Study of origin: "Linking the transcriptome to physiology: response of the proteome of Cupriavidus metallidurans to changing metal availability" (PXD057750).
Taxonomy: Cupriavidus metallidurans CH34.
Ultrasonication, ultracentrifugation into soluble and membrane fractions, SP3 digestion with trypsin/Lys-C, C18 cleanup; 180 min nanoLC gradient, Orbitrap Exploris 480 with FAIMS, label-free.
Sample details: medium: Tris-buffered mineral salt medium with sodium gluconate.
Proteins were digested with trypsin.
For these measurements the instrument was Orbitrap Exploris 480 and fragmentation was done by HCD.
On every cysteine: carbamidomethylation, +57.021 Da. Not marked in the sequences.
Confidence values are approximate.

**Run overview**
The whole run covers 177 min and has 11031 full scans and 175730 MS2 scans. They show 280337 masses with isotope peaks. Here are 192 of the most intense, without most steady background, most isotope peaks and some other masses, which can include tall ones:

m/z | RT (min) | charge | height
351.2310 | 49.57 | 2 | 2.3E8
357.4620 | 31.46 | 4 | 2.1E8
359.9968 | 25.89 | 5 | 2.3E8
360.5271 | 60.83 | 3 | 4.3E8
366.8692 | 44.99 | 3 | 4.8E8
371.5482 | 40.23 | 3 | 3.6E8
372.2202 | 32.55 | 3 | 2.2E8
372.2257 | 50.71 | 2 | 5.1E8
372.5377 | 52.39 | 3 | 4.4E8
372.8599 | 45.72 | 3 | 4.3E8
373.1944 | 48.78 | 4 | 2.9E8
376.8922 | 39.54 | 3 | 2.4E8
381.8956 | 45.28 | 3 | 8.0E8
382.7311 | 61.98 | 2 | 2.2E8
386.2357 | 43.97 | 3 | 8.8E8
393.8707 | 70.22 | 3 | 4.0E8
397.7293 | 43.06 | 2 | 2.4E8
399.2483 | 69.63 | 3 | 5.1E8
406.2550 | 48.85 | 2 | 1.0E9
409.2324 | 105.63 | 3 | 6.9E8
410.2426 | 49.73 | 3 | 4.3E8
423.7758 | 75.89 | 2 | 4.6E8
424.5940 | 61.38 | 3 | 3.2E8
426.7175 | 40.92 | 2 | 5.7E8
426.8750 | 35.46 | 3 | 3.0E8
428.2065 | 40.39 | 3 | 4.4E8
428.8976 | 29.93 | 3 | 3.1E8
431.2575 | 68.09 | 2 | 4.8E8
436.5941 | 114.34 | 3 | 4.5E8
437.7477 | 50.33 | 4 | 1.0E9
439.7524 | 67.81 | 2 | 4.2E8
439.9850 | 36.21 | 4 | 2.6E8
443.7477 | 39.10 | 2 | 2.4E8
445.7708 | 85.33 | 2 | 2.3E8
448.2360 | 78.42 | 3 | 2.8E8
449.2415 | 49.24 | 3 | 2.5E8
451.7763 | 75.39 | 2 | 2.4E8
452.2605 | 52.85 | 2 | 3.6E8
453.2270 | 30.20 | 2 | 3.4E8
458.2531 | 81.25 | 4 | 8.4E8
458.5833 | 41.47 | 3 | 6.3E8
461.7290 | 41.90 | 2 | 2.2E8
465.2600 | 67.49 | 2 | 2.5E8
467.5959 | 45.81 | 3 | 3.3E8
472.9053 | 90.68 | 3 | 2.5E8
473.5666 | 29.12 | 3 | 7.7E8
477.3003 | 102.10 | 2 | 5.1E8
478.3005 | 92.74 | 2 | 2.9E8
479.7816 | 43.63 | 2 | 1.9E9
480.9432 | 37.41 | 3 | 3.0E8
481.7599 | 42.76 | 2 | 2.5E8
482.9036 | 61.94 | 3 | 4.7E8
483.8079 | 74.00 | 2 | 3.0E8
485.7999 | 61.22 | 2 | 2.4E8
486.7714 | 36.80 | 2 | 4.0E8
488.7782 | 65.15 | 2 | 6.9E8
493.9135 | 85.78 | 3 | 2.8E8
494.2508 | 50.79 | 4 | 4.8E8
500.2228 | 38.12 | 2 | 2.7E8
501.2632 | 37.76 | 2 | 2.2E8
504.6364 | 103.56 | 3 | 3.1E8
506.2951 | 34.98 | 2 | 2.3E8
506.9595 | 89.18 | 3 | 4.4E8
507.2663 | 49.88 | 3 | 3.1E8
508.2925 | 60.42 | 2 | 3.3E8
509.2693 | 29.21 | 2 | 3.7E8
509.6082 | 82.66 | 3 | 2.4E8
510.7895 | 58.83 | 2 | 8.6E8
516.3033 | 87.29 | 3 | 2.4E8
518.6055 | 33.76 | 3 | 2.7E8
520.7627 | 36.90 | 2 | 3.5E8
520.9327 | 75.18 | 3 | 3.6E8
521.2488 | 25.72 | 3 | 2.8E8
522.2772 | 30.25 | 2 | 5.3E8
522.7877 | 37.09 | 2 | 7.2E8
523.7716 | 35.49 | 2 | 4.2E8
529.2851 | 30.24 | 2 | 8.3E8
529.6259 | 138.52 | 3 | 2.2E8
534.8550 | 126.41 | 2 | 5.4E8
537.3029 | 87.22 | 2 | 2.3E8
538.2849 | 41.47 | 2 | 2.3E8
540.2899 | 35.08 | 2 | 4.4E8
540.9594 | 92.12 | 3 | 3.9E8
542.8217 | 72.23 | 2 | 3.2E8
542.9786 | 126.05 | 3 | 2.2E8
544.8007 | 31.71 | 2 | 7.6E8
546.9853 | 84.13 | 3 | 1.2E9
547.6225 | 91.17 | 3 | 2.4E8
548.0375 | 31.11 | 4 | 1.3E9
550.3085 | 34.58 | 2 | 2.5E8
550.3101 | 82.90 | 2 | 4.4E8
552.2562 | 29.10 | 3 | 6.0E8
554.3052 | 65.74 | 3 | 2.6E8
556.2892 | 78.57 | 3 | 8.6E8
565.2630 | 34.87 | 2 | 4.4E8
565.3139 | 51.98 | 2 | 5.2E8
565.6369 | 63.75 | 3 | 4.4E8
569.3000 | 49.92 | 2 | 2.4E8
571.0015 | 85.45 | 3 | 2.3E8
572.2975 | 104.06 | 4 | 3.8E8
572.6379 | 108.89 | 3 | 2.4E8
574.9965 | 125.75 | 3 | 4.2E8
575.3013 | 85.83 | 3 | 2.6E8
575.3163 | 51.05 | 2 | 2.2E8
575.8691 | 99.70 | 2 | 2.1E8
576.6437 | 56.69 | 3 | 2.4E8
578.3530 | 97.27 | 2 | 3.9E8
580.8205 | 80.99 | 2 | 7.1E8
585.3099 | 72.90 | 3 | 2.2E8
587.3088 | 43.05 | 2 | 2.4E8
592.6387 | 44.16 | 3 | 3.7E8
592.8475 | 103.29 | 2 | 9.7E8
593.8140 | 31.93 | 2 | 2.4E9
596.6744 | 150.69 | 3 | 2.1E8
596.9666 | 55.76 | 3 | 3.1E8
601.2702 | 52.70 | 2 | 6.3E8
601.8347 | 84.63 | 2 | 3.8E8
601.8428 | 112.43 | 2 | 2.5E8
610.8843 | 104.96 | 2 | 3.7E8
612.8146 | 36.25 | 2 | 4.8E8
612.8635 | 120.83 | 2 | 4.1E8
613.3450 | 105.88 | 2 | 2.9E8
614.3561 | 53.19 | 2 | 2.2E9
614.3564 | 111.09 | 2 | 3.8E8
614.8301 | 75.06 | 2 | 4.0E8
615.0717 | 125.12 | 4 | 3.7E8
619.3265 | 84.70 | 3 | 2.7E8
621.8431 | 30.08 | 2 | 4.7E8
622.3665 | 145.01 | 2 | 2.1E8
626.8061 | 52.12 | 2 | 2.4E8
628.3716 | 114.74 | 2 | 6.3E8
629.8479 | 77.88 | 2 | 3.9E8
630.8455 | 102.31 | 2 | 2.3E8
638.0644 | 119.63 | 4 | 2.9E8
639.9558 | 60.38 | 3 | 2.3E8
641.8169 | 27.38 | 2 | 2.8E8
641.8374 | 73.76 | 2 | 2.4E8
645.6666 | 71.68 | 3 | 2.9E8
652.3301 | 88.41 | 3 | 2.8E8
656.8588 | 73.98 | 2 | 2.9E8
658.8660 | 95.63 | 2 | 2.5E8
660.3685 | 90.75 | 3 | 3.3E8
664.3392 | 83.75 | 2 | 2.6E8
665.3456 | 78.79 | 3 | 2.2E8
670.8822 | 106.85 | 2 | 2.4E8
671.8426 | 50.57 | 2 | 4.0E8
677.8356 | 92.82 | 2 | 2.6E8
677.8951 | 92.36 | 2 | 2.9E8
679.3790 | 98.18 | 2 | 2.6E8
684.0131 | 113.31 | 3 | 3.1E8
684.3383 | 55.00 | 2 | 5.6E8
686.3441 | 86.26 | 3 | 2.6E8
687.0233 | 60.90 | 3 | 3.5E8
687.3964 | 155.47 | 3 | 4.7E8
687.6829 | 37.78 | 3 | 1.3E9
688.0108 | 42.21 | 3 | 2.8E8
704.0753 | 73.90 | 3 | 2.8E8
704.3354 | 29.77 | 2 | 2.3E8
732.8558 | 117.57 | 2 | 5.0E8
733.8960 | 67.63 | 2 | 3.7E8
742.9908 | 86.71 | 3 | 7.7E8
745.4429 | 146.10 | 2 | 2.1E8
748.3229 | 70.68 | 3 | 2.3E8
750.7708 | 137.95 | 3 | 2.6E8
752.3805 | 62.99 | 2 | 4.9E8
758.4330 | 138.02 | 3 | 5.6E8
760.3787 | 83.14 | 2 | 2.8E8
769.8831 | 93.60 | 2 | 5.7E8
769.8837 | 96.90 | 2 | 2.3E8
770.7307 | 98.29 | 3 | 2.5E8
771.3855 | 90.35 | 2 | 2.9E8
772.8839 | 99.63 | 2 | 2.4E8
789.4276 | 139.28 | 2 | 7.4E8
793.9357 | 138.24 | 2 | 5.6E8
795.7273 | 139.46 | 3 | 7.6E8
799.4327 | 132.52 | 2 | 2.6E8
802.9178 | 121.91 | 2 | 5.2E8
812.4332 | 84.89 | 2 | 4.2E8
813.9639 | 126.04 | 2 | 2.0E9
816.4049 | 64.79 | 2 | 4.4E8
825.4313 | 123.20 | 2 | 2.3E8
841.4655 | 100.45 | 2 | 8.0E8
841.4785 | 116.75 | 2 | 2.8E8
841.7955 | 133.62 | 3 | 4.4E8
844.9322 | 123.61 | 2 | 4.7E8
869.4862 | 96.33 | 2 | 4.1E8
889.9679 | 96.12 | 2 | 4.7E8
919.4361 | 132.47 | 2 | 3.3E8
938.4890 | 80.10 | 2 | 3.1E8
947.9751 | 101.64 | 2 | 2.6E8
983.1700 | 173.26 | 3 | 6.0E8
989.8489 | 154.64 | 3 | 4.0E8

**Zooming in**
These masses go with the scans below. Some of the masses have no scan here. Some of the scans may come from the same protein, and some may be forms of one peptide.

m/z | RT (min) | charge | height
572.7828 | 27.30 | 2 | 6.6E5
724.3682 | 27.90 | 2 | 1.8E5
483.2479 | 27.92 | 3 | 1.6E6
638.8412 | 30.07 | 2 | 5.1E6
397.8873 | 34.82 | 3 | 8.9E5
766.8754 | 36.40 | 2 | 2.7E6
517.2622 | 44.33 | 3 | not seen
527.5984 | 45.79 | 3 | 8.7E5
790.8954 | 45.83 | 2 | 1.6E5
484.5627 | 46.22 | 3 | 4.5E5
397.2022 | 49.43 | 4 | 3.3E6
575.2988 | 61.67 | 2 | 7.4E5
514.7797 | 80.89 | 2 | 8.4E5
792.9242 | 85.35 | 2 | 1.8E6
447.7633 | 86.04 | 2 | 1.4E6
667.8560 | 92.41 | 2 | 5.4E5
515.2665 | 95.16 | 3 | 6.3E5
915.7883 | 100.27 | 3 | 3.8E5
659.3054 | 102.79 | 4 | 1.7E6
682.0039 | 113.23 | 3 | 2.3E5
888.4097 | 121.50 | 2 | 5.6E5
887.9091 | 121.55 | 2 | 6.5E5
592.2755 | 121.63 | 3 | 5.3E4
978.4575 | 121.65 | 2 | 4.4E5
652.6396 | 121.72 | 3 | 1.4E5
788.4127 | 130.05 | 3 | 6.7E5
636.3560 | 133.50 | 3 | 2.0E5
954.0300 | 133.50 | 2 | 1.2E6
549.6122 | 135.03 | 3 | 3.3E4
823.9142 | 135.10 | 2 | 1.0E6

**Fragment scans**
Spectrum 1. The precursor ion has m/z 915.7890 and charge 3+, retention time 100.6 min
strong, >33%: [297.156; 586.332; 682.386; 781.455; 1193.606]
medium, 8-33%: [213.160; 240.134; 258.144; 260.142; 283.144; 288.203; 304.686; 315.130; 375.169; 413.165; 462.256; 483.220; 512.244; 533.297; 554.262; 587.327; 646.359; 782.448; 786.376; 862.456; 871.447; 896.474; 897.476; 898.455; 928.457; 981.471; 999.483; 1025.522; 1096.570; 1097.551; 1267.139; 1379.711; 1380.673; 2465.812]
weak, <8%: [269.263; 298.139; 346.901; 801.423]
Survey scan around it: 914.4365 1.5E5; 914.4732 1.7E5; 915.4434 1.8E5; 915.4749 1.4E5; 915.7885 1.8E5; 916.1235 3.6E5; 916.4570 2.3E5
Identified fragments:
- 682.386: y(6)
- 1193.606: y(11)
- 781.455: y(7)
- 297.156: PAQ internal
- 413.165: PAED internal
- 483.220: PAQAD internal
- 1096.570: y(10)
- 999.483: b(11)
- 1025.522: y(9)
- 897.476: y(8)+i
- 928.457: b(10)
- 896.474: y(8)
- 288.203: y(2)
- 981.471: b(11)-H2O
- 240.134: b(3)
- 315.130: QAD internal
- 298.139: PAE internal
Interpretation: AAPAQGGLFDAPAQADAPAEDVPPAEIR
How sure: high

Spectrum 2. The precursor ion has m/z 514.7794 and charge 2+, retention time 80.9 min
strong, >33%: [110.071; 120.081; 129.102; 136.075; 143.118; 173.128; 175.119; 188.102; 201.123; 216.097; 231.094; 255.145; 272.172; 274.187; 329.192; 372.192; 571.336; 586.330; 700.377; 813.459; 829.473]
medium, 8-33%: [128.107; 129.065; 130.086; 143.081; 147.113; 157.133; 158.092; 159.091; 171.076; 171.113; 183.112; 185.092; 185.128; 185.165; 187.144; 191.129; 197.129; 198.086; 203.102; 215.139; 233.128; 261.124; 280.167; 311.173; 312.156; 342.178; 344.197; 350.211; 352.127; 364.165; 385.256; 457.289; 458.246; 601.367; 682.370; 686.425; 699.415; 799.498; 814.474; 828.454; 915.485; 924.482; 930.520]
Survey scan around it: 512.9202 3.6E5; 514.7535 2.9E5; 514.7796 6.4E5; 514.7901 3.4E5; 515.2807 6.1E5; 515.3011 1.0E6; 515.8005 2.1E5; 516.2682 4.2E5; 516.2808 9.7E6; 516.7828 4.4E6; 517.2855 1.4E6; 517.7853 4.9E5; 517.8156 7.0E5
Identified fragments:
- 700.377: y(5)
- 813.459: y(6)
- 571.336: y(4)
- 175.119: y(1)
- 272.172: y(2)
- 188.102: a(2)
- 216.097: b(2)
- 255.145: y(2)-NH3
- 159.091: immonium W
- 312.156: b(3)-NH3
- 198.086: b(2)-H2O
- 385.256: y(3)
- 682.370: y(5)-H2O
- 311.173: b(3)-H2O
- 342.178: y(5)-NH3²⁺
- 158.092: y(1)-NH3
Interpretation: NTLEWLPR
How sure: very high

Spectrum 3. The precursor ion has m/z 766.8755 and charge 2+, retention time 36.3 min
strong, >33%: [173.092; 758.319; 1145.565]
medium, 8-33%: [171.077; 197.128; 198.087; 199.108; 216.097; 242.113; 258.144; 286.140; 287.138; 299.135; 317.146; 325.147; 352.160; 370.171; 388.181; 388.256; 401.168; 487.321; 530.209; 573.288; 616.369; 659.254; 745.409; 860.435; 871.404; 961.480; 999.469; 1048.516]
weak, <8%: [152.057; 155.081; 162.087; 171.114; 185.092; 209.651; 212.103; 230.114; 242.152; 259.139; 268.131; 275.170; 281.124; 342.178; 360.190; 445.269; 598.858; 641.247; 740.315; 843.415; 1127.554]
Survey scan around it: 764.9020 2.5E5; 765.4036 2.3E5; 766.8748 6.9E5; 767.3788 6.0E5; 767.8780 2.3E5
Identified fragments:
- 1145.565: y(10)
- 173.092: b(2)
- 573.288: y(10)²⁺
- 299.135: b(4)-H2O
- 370.171: b(5)-H2O
- 659.254: PSTDEE internal
- 388.256: y(3)
- 1048.516: y(9)
- 317.146: b(4)
- 961.480: y(8)
- 388.181: b(5)
- 216.097: ASG internal
- 745.409: y(6)
- 530.209: PSTDE internal
- 487.321: y(4)
- 401.168: PSTD internal
- 198.087: ASG-H2O internal
- 616.369: y(5)
- 860.435: y(7)
- 258.144: y(2)-NH3
- 242.113: b(3)-H2O
- 286.140: PST internal
- 360.190: a(5)
- 843.415: y(7)-NH3
- 275.170: y(2)
- 1127.554: y(10)-H2O
- 155.081: b(2)-H2O
- 185.092: PS internal
- 268.131: PST-H2O internal
- 242.152: LQ internal
Interpretation: TASGAPSTDEEVLQK
How sure: very high

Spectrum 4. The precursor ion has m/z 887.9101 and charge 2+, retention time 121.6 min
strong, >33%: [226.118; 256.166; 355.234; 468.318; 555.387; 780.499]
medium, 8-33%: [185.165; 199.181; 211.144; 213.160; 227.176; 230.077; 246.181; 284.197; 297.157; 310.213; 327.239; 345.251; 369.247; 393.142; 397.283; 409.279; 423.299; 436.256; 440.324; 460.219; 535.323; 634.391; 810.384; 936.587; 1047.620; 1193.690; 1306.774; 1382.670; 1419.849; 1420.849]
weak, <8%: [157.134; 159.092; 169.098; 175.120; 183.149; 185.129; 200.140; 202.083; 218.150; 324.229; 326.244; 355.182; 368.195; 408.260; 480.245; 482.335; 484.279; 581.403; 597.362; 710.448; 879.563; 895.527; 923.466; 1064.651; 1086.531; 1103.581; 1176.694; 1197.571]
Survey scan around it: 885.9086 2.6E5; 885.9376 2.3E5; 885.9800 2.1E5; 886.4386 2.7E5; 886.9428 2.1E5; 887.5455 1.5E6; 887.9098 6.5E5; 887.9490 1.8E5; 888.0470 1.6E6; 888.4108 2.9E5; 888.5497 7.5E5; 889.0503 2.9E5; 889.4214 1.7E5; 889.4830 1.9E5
Identified fragments:
- 230.077: b(2)
- 1382.670: y(12)
- 393.142: b(3)
- 810.384: y(7)
- 1086.531: y(9)
- 202.083: a(2)
- 218.150: y(2)
- 480.245: y(4)
- 200.140: y(2)-H2O
- 1197.571: y(10)-NH3
- 923.466: y(8)
Interpretation: NDYPAQYIACVFDAK
How sure: high
Probably mixed in: AALVLIEQGVPQPIVVK (2+), giving y(2) 246.181, b(3) 256.166, y(3) 345.251, b(4) 355.234, b(5) 468.318, y(5) 555.387, b(6) 581.403, b(7) 710.448, y(7) 780.499, y(8) 879.563, b(9) 895.527, y(9) 936.587, y(10) 1064.651, y(11) 1193.690, y(12) 1306.774, y(13) 1419.849

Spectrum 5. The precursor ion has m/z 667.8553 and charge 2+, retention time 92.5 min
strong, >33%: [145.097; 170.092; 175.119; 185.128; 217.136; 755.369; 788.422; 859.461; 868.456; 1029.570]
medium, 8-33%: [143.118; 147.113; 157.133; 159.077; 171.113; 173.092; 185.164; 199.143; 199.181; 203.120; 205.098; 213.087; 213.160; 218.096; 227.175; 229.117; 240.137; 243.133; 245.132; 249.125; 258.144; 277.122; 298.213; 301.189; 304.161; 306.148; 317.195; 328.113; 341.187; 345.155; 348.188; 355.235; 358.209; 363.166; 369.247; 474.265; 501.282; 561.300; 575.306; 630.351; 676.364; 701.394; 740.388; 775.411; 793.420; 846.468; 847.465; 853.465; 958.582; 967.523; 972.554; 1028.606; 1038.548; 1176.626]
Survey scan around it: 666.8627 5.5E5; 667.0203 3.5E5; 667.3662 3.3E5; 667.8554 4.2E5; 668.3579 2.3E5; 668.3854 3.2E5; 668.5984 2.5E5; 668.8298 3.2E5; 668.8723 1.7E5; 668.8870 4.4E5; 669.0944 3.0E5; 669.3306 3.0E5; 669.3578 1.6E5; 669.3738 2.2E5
Identified fragments:
- 859.461: y(8)
- 1029.570: y(10)
- 788.422: y(7)
- 175.119: y(1)
- 159.077: b(2)
- 972.554: y(9)
- 701.394: y(6)
- 474.265: y(4)
- 1176.626: y(11)
- 345.155: b(4)-H2O
- 363.166: b(4)
- 304.161: y(2)
- 306.148: b(3)
Interpretation: SAFGLASNLGIER
How sure: very high

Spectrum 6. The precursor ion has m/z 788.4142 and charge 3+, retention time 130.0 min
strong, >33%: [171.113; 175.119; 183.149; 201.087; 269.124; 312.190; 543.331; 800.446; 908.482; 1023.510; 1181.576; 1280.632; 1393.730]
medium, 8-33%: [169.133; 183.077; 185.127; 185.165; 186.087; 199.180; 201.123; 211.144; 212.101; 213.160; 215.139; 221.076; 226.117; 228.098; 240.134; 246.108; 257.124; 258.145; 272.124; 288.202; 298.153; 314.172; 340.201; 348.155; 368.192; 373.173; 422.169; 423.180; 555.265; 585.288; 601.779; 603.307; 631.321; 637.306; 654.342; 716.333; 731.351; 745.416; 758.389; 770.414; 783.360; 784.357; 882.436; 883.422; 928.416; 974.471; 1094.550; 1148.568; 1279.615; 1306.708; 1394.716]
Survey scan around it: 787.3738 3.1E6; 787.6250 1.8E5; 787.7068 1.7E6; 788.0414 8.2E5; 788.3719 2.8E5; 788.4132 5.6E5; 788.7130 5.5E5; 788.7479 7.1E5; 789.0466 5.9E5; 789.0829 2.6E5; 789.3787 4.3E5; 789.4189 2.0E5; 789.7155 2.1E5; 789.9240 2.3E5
Identified fragments:
- 1181.576: y(10)
- 1280.632: y(11)
- 908.482: y(7)
- 1023.510: y(8)
- 201.087: b(2)
- 269.124: PGN internal
- 175.119: y(1)
- 1393.730: y(12)
- 240.134: AAP internal
- 1094.550: y(9)
- 368.192: PGNV internal
- 226.117: APG internal
- 348.155: b(3)
- 288.202: y(2)
- 258.145: VSA internal
- 603.307: b(6)
- 745.416: y(6)
- 183.077: b(2)-H2O
- 373.173: VSAD internal
Interpretation: EAFIAAPGNVIVSADYSQIELR
How sure: very high

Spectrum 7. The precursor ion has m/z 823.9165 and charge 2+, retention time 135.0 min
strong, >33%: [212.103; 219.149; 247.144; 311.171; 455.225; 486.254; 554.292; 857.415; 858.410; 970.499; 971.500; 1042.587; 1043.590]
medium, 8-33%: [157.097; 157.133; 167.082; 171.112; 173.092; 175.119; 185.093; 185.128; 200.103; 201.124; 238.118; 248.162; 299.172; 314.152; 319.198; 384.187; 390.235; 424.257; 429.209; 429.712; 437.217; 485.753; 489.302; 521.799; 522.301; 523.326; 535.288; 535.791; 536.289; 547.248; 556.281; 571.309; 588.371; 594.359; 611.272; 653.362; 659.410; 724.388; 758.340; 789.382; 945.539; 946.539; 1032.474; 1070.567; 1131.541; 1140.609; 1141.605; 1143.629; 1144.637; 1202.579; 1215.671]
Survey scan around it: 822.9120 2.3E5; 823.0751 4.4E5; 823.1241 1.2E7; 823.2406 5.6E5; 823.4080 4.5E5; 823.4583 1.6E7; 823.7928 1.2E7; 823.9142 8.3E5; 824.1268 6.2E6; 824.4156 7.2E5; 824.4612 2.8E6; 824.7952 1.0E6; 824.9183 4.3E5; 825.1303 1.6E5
Identified fragments:
- 1202.579: y(10)
- 1131.541: y(9)
- 314.152: b(3)-H2O
- 789.382: y(6)
- 1032.474: y(8)
- 175.119: y(1)
- 201.124: b(2)
Interpretation: LSMIAVQDWLEGER
How sure: high
Probably mixed in: FVGDQPNVIVAIATPSAQAVVAATK (3+), giving b(2) 247.144, y(2) 248.162, y(3) 319.198, y(4) 390.235, y(5) 489.302, b(5) 547.248, y(6) 588.371, y(7) 659.410, b(8) 857.415, y(10) 945.539, b(9) 970.499, y(11) 1042.587, b(11) 1140.609, y(12) 1143.629

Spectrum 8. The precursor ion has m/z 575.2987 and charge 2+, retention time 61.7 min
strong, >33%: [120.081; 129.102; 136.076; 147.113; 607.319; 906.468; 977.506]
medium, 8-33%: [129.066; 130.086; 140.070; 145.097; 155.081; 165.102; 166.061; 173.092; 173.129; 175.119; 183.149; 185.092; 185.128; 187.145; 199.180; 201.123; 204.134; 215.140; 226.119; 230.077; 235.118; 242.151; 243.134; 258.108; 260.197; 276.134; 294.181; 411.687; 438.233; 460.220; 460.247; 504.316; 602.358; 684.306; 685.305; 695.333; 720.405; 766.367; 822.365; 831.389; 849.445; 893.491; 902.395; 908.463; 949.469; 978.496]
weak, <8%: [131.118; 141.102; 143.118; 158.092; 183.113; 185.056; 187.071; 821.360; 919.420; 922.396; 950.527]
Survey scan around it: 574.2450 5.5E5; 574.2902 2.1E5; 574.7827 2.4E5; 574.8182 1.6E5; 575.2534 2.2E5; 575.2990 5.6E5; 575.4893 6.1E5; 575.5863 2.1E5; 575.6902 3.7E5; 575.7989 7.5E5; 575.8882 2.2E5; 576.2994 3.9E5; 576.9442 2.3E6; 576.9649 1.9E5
Identified fragments:
- 120.081: immonium F
- 607.319: y(5)
- 977.506: y(9)
- 906.468: y(8)
- 175.119: y(1)
- 145.097: a(2)
- 720.405: y(6)
- 155.081: b(2)-H2O
- 173.092: b(2)
- 258.108: AGE internal
- 226.119: b(3)-H2O
- 460.247: y(4)
- 849.445: y(7)
- 158.092: y(1)-NH3
Interpretation: ATAGEIFGVER
How sure: very high

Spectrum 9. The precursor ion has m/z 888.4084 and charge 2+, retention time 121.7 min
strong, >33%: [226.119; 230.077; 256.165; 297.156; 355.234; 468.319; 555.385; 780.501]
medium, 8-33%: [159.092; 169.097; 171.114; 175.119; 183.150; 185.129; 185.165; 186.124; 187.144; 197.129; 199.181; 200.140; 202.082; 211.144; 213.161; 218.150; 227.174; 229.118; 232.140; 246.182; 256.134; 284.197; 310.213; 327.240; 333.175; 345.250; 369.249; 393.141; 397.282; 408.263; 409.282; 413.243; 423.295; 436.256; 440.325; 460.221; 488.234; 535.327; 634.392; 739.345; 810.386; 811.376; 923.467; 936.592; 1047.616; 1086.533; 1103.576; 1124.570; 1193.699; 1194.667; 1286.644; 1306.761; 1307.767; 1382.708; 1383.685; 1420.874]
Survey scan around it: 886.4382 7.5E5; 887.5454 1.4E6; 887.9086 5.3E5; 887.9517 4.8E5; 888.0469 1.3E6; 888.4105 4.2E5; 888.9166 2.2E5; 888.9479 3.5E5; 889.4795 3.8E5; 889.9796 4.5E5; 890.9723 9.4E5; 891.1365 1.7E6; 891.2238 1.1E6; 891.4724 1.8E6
Identified fragments:
- 230.077: b(2)
- 810.386: y(7)
- 393.141: b(3)
- 218.150: y(2)
- 202.082: a(2)
- 923.467: y(8)
- 1086.533: y(9)
- 200.140: y(2)-H2O
- 739.345: y(6)
- 333.175: y(3)
Interpretation: NDYPAQYIACVFDAK as its M+1 isotope
How sure: high

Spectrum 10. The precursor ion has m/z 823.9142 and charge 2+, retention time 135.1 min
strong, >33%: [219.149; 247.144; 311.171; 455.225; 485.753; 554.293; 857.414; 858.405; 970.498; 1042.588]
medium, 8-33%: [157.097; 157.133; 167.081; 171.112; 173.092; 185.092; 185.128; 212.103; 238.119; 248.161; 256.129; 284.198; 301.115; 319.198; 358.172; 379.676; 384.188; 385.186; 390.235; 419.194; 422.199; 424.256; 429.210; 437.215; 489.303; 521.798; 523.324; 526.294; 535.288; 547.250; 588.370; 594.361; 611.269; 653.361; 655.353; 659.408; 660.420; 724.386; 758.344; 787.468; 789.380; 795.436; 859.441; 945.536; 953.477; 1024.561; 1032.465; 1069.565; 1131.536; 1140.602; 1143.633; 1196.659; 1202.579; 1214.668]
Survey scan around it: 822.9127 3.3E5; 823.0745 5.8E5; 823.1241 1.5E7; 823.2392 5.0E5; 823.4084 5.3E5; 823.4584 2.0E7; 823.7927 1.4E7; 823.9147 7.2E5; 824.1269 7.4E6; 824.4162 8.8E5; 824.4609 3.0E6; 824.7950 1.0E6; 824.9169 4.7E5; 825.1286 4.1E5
The same precursor as scan 7 and at about the same time. Recurring here: that scan's y(6), y(8), y(9) and y(10).
Identified fragments:
- 1202.579: y(10)
- 1032.465: y(8)
- 1131.536: y(9)
- 789.380: y(6)
Interpretation: LSMIAVQDWLEGER
How sure: high
Probably mixed in: FVGDQPNVIVAIATPSAQAVVAATK (3+), giving b(2) 247.144, y(2) 248.161, y(3) 319.198, y(4) 390.235, b(4) 419.194, y(5) 489.303, b(5) 547.250, y(6) 588.370, y(7) 659.408, b(7) 758.344, y(8) 787.468, b(8) 857.414, y(10) 945.536, b(9) 970.498, y(11) 1042.588, b(10) 1069.565, b(11) 1140.602, y(12) 1143.633, y(13) 1214.668

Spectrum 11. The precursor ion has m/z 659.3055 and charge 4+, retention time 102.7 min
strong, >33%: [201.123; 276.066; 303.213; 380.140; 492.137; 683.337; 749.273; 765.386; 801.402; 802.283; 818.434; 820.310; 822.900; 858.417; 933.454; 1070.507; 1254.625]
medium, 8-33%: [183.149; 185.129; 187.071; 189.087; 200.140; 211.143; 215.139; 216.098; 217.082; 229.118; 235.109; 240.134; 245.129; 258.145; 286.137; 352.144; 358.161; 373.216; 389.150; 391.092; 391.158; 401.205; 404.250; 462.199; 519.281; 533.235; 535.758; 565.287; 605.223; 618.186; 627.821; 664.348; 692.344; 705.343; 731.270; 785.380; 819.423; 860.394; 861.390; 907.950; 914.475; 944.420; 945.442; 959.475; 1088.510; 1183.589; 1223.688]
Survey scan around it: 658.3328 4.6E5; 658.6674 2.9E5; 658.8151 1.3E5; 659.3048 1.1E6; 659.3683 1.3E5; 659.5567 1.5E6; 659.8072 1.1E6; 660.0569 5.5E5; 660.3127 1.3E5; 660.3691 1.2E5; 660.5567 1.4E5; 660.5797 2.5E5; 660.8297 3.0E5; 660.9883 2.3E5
Identified fragments:
- 201.123: LS internal
- 858.417: y(15)²⁺
- 1070.507: y(9)
- 822.900: y(14)²⁺
- 820.310: b(8)
- 933.454: y(8)
- 765.386: y(13)²⁺
- 818.434: y(7)
- 749.273: b(7)
- 276.066: DC internal
- 1254.625: y(11)
- 492.137: b(4)
- 801.402: y(7)-NH3
- 683.337: y(12)-NH3²⁺
- 258.145: y(2)-H2O
- 229.118: DL internal
- 1183.589: y(10)
- 401.205: y(7)-NH3²⁺
- 462.199: ADFQ internal
- 627.821: y(11)²⁺
- 217.082: b(2)
- 731.270: b(7)-H2O
- 404.250: y(3)
- 705.343: y(6)
- 535.758: y(9)²⁺
- 216.098: SGA internal
- 907.950: y(16)²⁺
- 189.087: a(2)
- 185.129: AL internal
- 187.071: AD internal
- 519.281: y(4)
- 391.092: DCD internal
- 391.158: DFQ internal
- 286.137: VAD internal
- 389.150: CDL internal
- 605.223: b(5)
Interpretation: TDCDLSGAVADFQALHDLGEDKEK
How sure: very high

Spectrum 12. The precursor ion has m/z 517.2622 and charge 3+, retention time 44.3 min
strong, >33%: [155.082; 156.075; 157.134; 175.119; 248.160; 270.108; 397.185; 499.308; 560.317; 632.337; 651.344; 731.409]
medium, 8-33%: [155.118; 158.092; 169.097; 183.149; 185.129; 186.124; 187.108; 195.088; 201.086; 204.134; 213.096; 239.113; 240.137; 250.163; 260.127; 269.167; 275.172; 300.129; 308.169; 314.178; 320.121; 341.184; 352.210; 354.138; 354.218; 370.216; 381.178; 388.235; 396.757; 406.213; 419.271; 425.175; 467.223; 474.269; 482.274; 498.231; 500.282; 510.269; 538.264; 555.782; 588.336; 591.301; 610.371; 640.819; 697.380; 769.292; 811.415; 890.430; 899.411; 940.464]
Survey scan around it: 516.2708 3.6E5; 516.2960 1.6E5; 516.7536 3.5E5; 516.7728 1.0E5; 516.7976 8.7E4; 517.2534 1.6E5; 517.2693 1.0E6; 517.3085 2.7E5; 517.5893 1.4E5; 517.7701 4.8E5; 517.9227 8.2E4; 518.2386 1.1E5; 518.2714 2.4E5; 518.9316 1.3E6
Identified fragments:
- 175.119: y(1)
- 155.082: b(2)
- 270.108: b(3)
- 560.317: y(5)
- 591.301: y(11)²⁺
- 811.415: y(7)
- 158.092: y(1)-NH3
- 940.464: y(8)
- 555.782: y(10)²⁺
- 697.380: y(6)
- 406.213: y(7)²⁺
Interpretation: GPDVAGLENHGQLSR
How sure: very high

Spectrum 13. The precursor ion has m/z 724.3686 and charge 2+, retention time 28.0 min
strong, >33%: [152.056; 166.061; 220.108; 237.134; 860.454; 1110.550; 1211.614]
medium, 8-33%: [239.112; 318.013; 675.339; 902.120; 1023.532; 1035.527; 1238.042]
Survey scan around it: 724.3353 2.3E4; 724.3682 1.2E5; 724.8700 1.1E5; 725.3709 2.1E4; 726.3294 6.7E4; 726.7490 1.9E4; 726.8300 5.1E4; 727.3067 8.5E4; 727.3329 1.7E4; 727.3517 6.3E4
Identified fragments:
- 237.134: b(2)
- 1110.550: y(11)
- 860.454: y(9)
- 239.112: HT internal
Interpretation: VHTSYGQATAVTGR
How sure: high

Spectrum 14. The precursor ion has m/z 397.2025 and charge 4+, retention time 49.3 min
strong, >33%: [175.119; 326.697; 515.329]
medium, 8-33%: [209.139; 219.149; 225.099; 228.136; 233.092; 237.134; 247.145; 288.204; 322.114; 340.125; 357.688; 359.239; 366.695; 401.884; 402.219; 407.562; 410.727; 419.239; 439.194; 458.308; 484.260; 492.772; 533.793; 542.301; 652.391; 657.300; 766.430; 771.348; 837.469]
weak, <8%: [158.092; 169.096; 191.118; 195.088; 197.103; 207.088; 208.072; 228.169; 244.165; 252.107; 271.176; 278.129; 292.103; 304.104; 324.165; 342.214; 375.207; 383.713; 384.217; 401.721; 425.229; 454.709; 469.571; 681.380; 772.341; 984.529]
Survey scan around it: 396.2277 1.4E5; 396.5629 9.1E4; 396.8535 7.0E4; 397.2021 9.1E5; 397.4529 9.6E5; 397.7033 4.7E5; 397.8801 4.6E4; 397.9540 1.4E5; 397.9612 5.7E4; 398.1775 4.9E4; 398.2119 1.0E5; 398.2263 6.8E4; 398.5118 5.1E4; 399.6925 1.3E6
Identified fragments:
- 515.329: y(5)
- 175.119: y(1)
- 326.697: y(6)²⁺
- 340.125: DSH internal
- 359.239: y(3)
- 458.308: y(4)
- 225.099: SH internal
- 492.772: y(9)²⁺
- 439.194: DSHV internal
- 652.391: y(6)
- 484.260: y(9)-NH3²⁺
- 410.727: y(8)-NH3²⁺
- 542.301: y(10)²⁺
- 237.134: HV internal
- 419.239: y(8)²⁺
- 322.114: DSH-H2O internal
- 209.139: HV-CO internal
- 219.149: VF-CO internal
- 407.562: y(11)³⁺
- 837.469: y(8)
- 766.430: y(7)
- 228.136: GVA internal
- 533.793: y(10)-NH3²⁺
- 288.204: y(2)
- 247.145: VF internal
- 984.529: y(9)
- 158.092: y(1)-NH3
- 195.088: HG internal
- 207.088: SH-H2O internal
- 324.165: SHV internal
- 252.107: NH internal
- 342.214: y(3)-NH3
- 197.103: SH-CO internal
- 375.207: y(7)-NH3²⁺
- 383.713: y(7)²⁺
- 271.176: y(2)-NH3
Interpretation: YDSHVFANHGVALR
How sure: very high

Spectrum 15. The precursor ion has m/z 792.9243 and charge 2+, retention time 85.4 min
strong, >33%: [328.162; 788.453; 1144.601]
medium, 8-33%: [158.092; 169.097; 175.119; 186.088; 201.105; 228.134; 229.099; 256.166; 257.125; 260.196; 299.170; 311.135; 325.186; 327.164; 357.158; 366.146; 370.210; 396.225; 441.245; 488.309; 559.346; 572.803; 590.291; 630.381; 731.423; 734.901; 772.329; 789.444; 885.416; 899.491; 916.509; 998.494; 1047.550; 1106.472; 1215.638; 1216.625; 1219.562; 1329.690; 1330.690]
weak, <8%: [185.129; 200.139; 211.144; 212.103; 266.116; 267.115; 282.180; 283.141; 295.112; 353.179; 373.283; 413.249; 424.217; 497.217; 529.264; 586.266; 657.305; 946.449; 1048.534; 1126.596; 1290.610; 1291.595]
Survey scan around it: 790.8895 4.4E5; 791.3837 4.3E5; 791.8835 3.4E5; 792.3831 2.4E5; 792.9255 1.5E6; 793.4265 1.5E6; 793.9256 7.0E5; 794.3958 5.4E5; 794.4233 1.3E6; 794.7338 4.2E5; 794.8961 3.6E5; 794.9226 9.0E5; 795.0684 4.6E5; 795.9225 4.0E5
Identified fragments:
- 1144.601: y(11)
- 788.453: y(8)
- 228.134: IN internal
- 299.170: AIN internal
- 357.158: PMQ internal
- 370.210: b(4)
- 441.245: b(5)
- 572.803: y(11)²⁺
- 916.509: y(9)
- 256.166: b(3)
- 186.088: NA internal
- 899.491: y(9)-NH3
- 1215.638: y(12)
- 158.092: NA-CO internal
- 1047.550: y(10)
- 201.105: PM-CO internal
- 169.097: AP internal
- 731.423: y(7)
- 396.225: INAP internal
- 559.346: y(5)
- 630.381: y(6)
- 488.309: y(4)
- 1330.690: y(13)+i
- 229.099: PM internal
- 1329.690: y(13)
- 260.196: y(2)
- 413.249: a(5)
- 373.283: y(3)
- 424.217: b(5)-NH3
- 185.129: AI internal
- 200.139: IN-CO internal
- 283.141: NAP internal
- 1126.596: y(11)-H2O
- 586.266: PMQGTA internal
- 353.179: b(4)-NH3
Interpretation: AAINAPMQGTAADLIK
How sure: very high

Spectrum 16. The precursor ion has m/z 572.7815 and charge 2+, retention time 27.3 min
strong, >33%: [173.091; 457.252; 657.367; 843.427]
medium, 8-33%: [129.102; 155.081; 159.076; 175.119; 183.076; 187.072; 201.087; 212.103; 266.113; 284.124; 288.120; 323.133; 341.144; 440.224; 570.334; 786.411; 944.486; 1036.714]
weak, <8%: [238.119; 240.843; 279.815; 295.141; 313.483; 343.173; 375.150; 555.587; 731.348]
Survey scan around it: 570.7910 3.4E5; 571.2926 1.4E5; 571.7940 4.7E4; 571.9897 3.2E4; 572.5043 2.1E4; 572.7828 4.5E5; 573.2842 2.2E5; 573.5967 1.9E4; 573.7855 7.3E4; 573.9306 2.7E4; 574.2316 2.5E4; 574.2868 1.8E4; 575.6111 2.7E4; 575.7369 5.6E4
Identified fragments:
- 457.252: y(4)
- 657.367: y(6)
- 843.427: y(8)
- 173.091: a(2)
- 570.334: y(5)
- 944.486: y(9)
- 175.119: y(1)
- 786.411: y(7)
- 159.076: TG internal
- 440.224: y(4)-NH3
- 288.120: TGE internal
- 187.072: GE internal
- 201.087: b(2)
- 183.076: b(2)-H2O
- 212.103: PN internal
- 341.144: b(4)-H2O
- 284.124: b(3)-H2O
- 375.150: TGES internal
- 343.173: y(3)-NH3
Interpretation: EATGESLPNAR
How sure: very high

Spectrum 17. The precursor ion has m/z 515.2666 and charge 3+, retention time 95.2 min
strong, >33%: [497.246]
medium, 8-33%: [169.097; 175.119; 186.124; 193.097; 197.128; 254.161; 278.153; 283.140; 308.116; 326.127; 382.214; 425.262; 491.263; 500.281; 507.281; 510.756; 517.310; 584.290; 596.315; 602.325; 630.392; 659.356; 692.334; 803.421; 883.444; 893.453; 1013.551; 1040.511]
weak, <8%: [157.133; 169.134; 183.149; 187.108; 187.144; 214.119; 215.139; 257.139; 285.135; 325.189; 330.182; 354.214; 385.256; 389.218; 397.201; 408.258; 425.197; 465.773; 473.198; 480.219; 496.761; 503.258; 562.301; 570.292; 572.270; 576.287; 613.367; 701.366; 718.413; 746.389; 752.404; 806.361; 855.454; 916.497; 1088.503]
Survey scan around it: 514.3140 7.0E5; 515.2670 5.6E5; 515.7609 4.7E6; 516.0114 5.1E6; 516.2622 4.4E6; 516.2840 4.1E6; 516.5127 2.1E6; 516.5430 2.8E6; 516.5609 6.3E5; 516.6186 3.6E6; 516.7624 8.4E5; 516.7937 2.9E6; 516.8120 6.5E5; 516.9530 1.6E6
Identified fragments:
- 175.119: y(1)
- 500.281: y(4)
- 385.256: y(3)
- 613.367: y(5)
Interpretation: GANQIGFDQIDLPR
How sure: moderate
Probably mixed in: RPQDVVGMHFFSPANVMK (4+), giving b(2) 254.161, y(2) 278.153, y(4) 491.263, b(4) 497.246, y(5) 562.301, b(5) 596.315, y(6) 659.356, y(7) 746.389, b(7) 752.404, b(8) 883.444, y(8) 893.453

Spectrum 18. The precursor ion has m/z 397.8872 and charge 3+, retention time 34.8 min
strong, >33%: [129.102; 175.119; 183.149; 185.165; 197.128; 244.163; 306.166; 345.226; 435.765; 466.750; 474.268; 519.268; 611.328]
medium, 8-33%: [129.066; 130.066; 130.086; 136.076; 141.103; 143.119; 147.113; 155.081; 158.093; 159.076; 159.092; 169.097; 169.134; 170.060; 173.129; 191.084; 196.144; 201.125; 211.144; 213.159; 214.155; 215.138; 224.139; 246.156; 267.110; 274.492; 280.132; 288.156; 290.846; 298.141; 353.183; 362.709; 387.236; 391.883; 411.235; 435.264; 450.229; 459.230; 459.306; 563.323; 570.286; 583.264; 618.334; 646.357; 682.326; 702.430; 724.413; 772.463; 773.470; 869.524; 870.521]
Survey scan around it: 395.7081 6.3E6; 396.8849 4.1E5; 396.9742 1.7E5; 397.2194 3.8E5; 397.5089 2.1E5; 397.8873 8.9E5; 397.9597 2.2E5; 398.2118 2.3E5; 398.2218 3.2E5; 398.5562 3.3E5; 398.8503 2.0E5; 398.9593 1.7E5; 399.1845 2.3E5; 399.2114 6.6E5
Identified fragments:
- 306.166: y(5)²⁺
- 175.119: y(1)
- 611.328: y(5)
- 474.268: y(4)
- 466.750: y(8)-H2O²⁺
- 345.226: y(3)
- 353.183: b(3)-H2O
- 411.235: y(7)²⁺
- 391.883: precursor-H2O³⁺
- 362.709: y(6)²⁺
- 224.139: b(2)-H2O
- 724.413: y(6)
- 158.093: y(1)-NH3
- 214.155: a(2)
- 450.229: b(4)-H2O
- 563.323: b(5)-H2O
- 274.492: y(7)³⁺
Interpretation: QIEPIHEAVR
How sure: very high

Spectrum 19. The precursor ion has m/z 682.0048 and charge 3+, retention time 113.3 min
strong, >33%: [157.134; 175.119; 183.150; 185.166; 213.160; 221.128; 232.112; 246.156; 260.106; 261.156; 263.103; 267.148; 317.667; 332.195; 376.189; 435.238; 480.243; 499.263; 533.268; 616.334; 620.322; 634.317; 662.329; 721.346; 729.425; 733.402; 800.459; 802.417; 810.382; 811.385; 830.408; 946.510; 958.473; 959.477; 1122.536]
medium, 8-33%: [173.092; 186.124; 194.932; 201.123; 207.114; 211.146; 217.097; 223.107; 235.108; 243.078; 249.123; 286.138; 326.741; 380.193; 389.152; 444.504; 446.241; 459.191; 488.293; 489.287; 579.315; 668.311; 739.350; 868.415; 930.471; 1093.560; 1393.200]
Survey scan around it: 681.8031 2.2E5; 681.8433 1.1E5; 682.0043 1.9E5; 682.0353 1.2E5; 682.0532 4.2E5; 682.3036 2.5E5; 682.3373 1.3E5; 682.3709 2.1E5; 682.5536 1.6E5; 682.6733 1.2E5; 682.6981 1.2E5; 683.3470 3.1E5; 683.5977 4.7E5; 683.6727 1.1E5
Against scan 4, the neutral mass is about 269.19 Da heavier. Recurring here: scan 4's y(4) and y(7). Shifted by that mass: that scan's b(2) to 499.263 (b(4) here), b(3) to 662.329 (b(5) here).
Identified fragments:
- 662.329: b(5)
- 634.317: y(11)-H2O²⁺
- 499.263: b(4)
- 830.408: b(7)
- 480.243: y(4)
- 958.473: b(8)
- 810.382: y(7)
- 802.417: a(7)
- 232.112: y(4)-NH3²⁺
- 739.350: y(6)
- 380.193: b(6)²⁺
- 201.123: y(2)-NH3
- 579.315: y(5)
Interpretation: LRNDYPAQYIACVFDAK
How sure: very high

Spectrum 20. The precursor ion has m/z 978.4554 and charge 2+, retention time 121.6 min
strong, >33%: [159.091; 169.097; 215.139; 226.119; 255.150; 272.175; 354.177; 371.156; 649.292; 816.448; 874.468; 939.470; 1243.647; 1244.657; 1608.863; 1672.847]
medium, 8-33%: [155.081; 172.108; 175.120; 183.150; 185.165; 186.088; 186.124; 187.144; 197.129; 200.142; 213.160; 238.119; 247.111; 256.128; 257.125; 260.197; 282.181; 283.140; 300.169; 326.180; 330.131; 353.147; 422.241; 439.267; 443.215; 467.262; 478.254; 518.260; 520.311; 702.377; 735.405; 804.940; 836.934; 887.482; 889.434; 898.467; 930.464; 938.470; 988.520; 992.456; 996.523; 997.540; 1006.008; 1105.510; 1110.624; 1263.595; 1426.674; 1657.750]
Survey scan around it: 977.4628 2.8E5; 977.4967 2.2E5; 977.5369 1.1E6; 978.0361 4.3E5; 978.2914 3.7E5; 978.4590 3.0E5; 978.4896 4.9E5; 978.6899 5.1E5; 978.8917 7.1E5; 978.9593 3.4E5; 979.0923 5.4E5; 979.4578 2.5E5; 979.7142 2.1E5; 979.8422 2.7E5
Identified fragments:
- 272.175: a(2)
- 159.091: immonium W
- 649.292: y(6)
- 300.169: b(2)
- 518.260: y(5)
- 1263.595: y(12)
- 1105.510: y(10)
- 1426.674: y(13)
Interpretation: WLTEYGTLDDIMGNAEK
How sure: high

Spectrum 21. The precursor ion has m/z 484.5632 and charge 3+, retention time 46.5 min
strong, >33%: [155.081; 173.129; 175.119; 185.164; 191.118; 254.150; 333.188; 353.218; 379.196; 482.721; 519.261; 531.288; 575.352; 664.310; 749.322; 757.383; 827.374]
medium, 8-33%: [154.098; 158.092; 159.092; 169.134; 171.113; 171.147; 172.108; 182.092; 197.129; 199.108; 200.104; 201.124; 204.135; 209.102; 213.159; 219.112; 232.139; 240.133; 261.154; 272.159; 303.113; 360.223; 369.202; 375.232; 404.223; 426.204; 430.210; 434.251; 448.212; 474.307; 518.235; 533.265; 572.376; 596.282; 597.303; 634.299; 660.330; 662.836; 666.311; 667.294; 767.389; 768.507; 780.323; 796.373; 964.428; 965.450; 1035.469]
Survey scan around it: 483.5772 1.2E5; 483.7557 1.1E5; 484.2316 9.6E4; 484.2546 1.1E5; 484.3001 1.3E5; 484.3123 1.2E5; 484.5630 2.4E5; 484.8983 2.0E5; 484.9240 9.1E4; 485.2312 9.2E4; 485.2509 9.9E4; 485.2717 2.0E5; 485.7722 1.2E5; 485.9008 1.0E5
Identified fragments:
- 175.119: y(1)
- 827.374: y(6)
- 254.150: PGV internal
- 664.310: y(5)
- 482.721: y(7)²⁺
- 158.092: y(1)-NH3
- 596.282: y(10)²⁺
- 964.428: y(7)
- 1035.469: y(8)
- 533.265: y(4)
- 404.223: y(3)
- 518.235: y(8)²⁺
- 430.210: y(11)³⁺
Interpretation: YPGVAHYMEQTR
How sure: very high

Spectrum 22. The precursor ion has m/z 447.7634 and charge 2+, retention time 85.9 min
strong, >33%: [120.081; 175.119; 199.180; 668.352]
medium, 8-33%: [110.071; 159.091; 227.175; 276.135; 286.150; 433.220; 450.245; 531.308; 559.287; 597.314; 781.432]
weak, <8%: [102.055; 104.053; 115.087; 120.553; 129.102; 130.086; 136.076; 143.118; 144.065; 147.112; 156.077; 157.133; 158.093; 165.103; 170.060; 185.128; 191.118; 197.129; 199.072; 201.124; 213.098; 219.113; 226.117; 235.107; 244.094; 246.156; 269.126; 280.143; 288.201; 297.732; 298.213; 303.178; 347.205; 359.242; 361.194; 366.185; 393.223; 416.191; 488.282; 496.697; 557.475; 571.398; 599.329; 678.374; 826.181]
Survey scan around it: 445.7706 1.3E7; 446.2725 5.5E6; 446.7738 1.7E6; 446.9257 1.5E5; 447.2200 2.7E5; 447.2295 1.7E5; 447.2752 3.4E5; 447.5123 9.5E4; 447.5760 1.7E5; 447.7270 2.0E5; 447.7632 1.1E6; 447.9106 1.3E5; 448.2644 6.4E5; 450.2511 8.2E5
Identified fragments:
- 668.352: y(5)
- 199.180: a(2)
- 120.081: immonium F
- 175.119: y(1)
- 227.175: b(2)
- 597.314: y(4)
- 781.432: y(6)
- 450.245: y(3)
- 286.150: y(2)-NH3
- 433.220: y(3)-NH3
- 276.135: FQ internal
- 158.093: y(1)-NH3
- 219.113: AF internal
- 191.118: AF-CO internal
- 157.133: IA-CO internal
- 303.178: y(2)
- 185.128: IA internal
- 298.213: b(3)
Interpretation: LIAFFQR
How sure: very high

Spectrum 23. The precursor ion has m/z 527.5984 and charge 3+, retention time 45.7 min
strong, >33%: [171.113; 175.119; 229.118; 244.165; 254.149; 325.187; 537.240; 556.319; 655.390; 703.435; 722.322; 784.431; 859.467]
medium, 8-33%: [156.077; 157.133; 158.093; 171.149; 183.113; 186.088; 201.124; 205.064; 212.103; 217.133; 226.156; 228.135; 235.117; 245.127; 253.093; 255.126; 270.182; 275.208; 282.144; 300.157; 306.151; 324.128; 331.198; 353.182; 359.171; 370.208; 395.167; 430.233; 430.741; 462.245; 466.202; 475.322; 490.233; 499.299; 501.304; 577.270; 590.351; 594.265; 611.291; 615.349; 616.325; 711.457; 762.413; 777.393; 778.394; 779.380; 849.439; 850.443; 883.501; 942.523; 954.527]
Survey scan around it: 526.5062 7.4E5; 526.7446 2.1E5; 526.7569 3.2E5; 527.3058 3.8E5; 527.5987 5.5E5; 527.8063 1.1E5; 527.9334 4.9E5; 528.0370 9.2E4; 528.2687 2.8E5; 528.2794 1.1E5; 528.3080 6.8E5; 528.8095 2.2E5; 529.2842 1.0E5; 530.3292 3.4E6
Identified fragments:
- 244.165: y(2)
- 859.467: y(8)
- 537.240: b(6)
- 722.322: b(8)
- 466.202: b(5)
- 615.349: y(6)
- 594.265: b(7)
- 762.413: y(7)
- 395.167: b(4)
- 359.171: PFN internal
- 501.304: y(5)
- 370.208: y(4)-H2O
- 430.233: y(8)²⁺
- 226.156: y(2)-H2O
- 331.198: y(3)
- 324.128: AHD internal
Interpretation: AAHDAAGQPFNLGSPK
How sure: very high
Probably mixed in: VAVEVGPVQR (2+), giving b(2) 171.113, y(1) 175.119, b(3) 270.182, y(4) 499.299, y(5) 556.319, y(6) 655.390, y(7) 784.431, y(8) 883.501

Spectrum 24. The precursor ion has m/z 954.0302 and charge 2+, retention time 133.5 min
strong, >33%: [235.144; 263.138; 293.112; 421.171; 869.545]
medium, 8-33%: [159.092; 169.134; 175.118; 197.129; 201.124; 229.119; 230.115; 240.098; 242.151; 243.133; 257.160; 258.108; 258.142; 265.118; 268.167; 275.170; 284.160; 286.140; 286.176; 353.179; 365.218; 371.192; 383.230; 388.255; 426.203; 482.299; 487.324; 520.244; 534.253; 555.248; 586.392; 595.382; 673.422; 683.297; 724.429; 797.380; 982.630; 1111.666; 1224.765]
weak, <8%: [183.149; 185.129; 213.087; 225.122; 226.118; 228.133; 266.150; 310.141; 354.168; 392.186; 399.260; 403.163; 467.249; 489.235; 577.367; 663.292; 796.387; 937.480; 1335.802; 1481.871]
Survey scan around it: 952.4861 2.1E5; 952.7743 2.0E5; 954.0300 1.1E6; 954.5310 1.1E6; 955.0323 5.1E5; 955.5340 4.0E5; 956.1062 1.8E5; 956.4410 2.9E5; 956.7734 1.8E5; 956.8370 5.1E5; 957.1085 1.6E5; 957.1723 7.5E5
Identified fragments:
- 869.545: y(8)
- 235.144: a(2)
- 263.138: b(2)
- 421.171: YEQ internal
- 293.112: YE internal
- 1111.666: y(10)
- 482.299: PVSVV internal
- 487.324: y(4)
- 673.422: y(6)
- 982.630: y(9)
- 388.255: y(3)
- 1224.765: y(11)
- 383.230: PVSV internal
- 265.118: YE-CO internal
- 242.151: QI internal
- 426.203: b(3)
- 371.192: EQI internal
- 258.108: EQ internal
- 595.382: PVSVVL internal
- 197.129: PV internal
- 284.160: PVS internal
- 555.248: b(4)
- 243.133: IE internal
- 258.142: y(2)-NH3
- 683.297: b(5)
- 257.160: y(2)-H2O
- 353.179: EQI-H2O internal
- 275.170: y(2)
- 169.134: PV-CO internal
- 268.167: VSV-H2O internal
- 286.176: VSV internal
- 240.098: EQ-H2O internal
- 586.392: y(5)
- 520.244: VYEQ internal
- 230.115: EQ-CO internal
- 534.253: YEQI internal
- 796.387: b(6)
- 403.163: YEQ-H2O internal
- 266.150: PVS-H2O internal
- 1335.802: y(12)-NH3
- 1481.871: y(13)
- 399.260: SVVL internal
- 225.122: IE-H2O internal
Interpretation: YVYEQIEIPVSVVLQK
How sure: very high

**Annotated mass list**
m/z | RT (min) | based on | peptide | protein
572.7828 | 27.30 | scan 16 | EATGESLPNAR | polA
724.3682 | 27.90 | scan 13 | VHTSYGQATAVTGR | polA
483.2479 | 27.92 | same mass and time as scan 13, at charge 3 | VHTSYGQATAVTGR | polA
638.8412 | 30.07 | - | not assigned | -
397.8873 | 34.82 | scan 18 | QIEPIHEAVR | polA
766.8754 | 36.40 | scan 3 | TASGAPSTDEEVLQK | polA
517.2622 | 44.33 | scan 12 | GPDVAGLENHGQLSR | polA
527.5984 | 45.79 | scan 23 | AAHDAAGQPFNLGSPK | polA
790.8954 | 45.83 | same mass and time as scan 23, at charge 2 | AAHDAAGQPFNLGSPK | polA
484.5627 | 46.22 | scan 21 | YPGVAHYMEQTR | polA
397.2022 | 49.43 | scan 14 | YDSHVFANHGVALR | polA
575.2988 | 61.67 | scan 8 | ATAGEIFGVER | polA
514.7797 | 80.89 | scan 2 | NTLEWLPR | polA
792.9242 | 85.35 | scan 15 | AAINAPMQGTAADLIK | polA
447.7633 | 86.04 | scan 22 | LIAFFQR | polA
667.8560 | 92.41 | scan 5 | SAFGLASNLGIER | polA
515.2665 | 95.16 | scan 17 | GANQIGFDQIDLPR (uncertain) | polA, if the peptide is right
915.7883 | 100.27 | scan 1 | AAPAQGGLFDAPAQADAPAEDVPPAEIR | polA
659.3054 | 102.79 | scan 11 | TDCDLSGAVADFQALHDLGEDKEK | polA
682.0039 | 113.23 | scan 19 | LRNDYPAQYIACVFDAK | polA
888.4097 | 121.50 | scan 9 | NDYPAQYIACVFDAK as its M+1 isotope | polA
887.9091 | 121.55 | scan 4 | NDYPAQYIACVFDAK | polA
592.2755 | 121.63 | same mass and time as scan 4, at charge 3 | NDYPAQYIACVFDAK | polA
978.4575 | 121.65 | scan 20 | WLTEYGTLDDIMGNAEK | polA
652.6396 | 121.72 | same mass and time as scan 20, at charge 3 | WLTEYGTLDDIMGNAEK | polA
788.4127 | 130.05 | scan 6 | EAFIAAPGNVIVSADYSQIELR | polA
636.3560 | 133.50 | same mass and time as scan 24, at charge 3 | YVYEQIEIPVSVVLQK | polA
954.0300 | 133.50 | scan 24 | YVYEQIEIPVSVVLQK | polA
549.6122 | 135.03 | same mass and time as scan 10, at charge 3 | LSMIAVQDWLEGER | polA
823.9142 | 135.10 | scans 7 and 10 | LSMIAVQDWLEGER | polA

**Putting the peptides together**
- Scans 1, 2, 3, 4, 5, 6, 7, 8, 9, 10, 11, 12, 13, 14, 15, 16, 18, 19, 20, 21, 22, 23 and 24: 21 peptides of DNA polymerase I (polA, Q1LK25). These scans cover residues 48-64, 90-99, 203-219, 230-237, 246-276, 285-295, 304-331, 391-405, 430-443, 530-545, 575-590, 608-622, 661-674, 697-718, 742-752, 775-787, 801-812 and 848-877 of its 934 residues. Scan 17 may belong here too.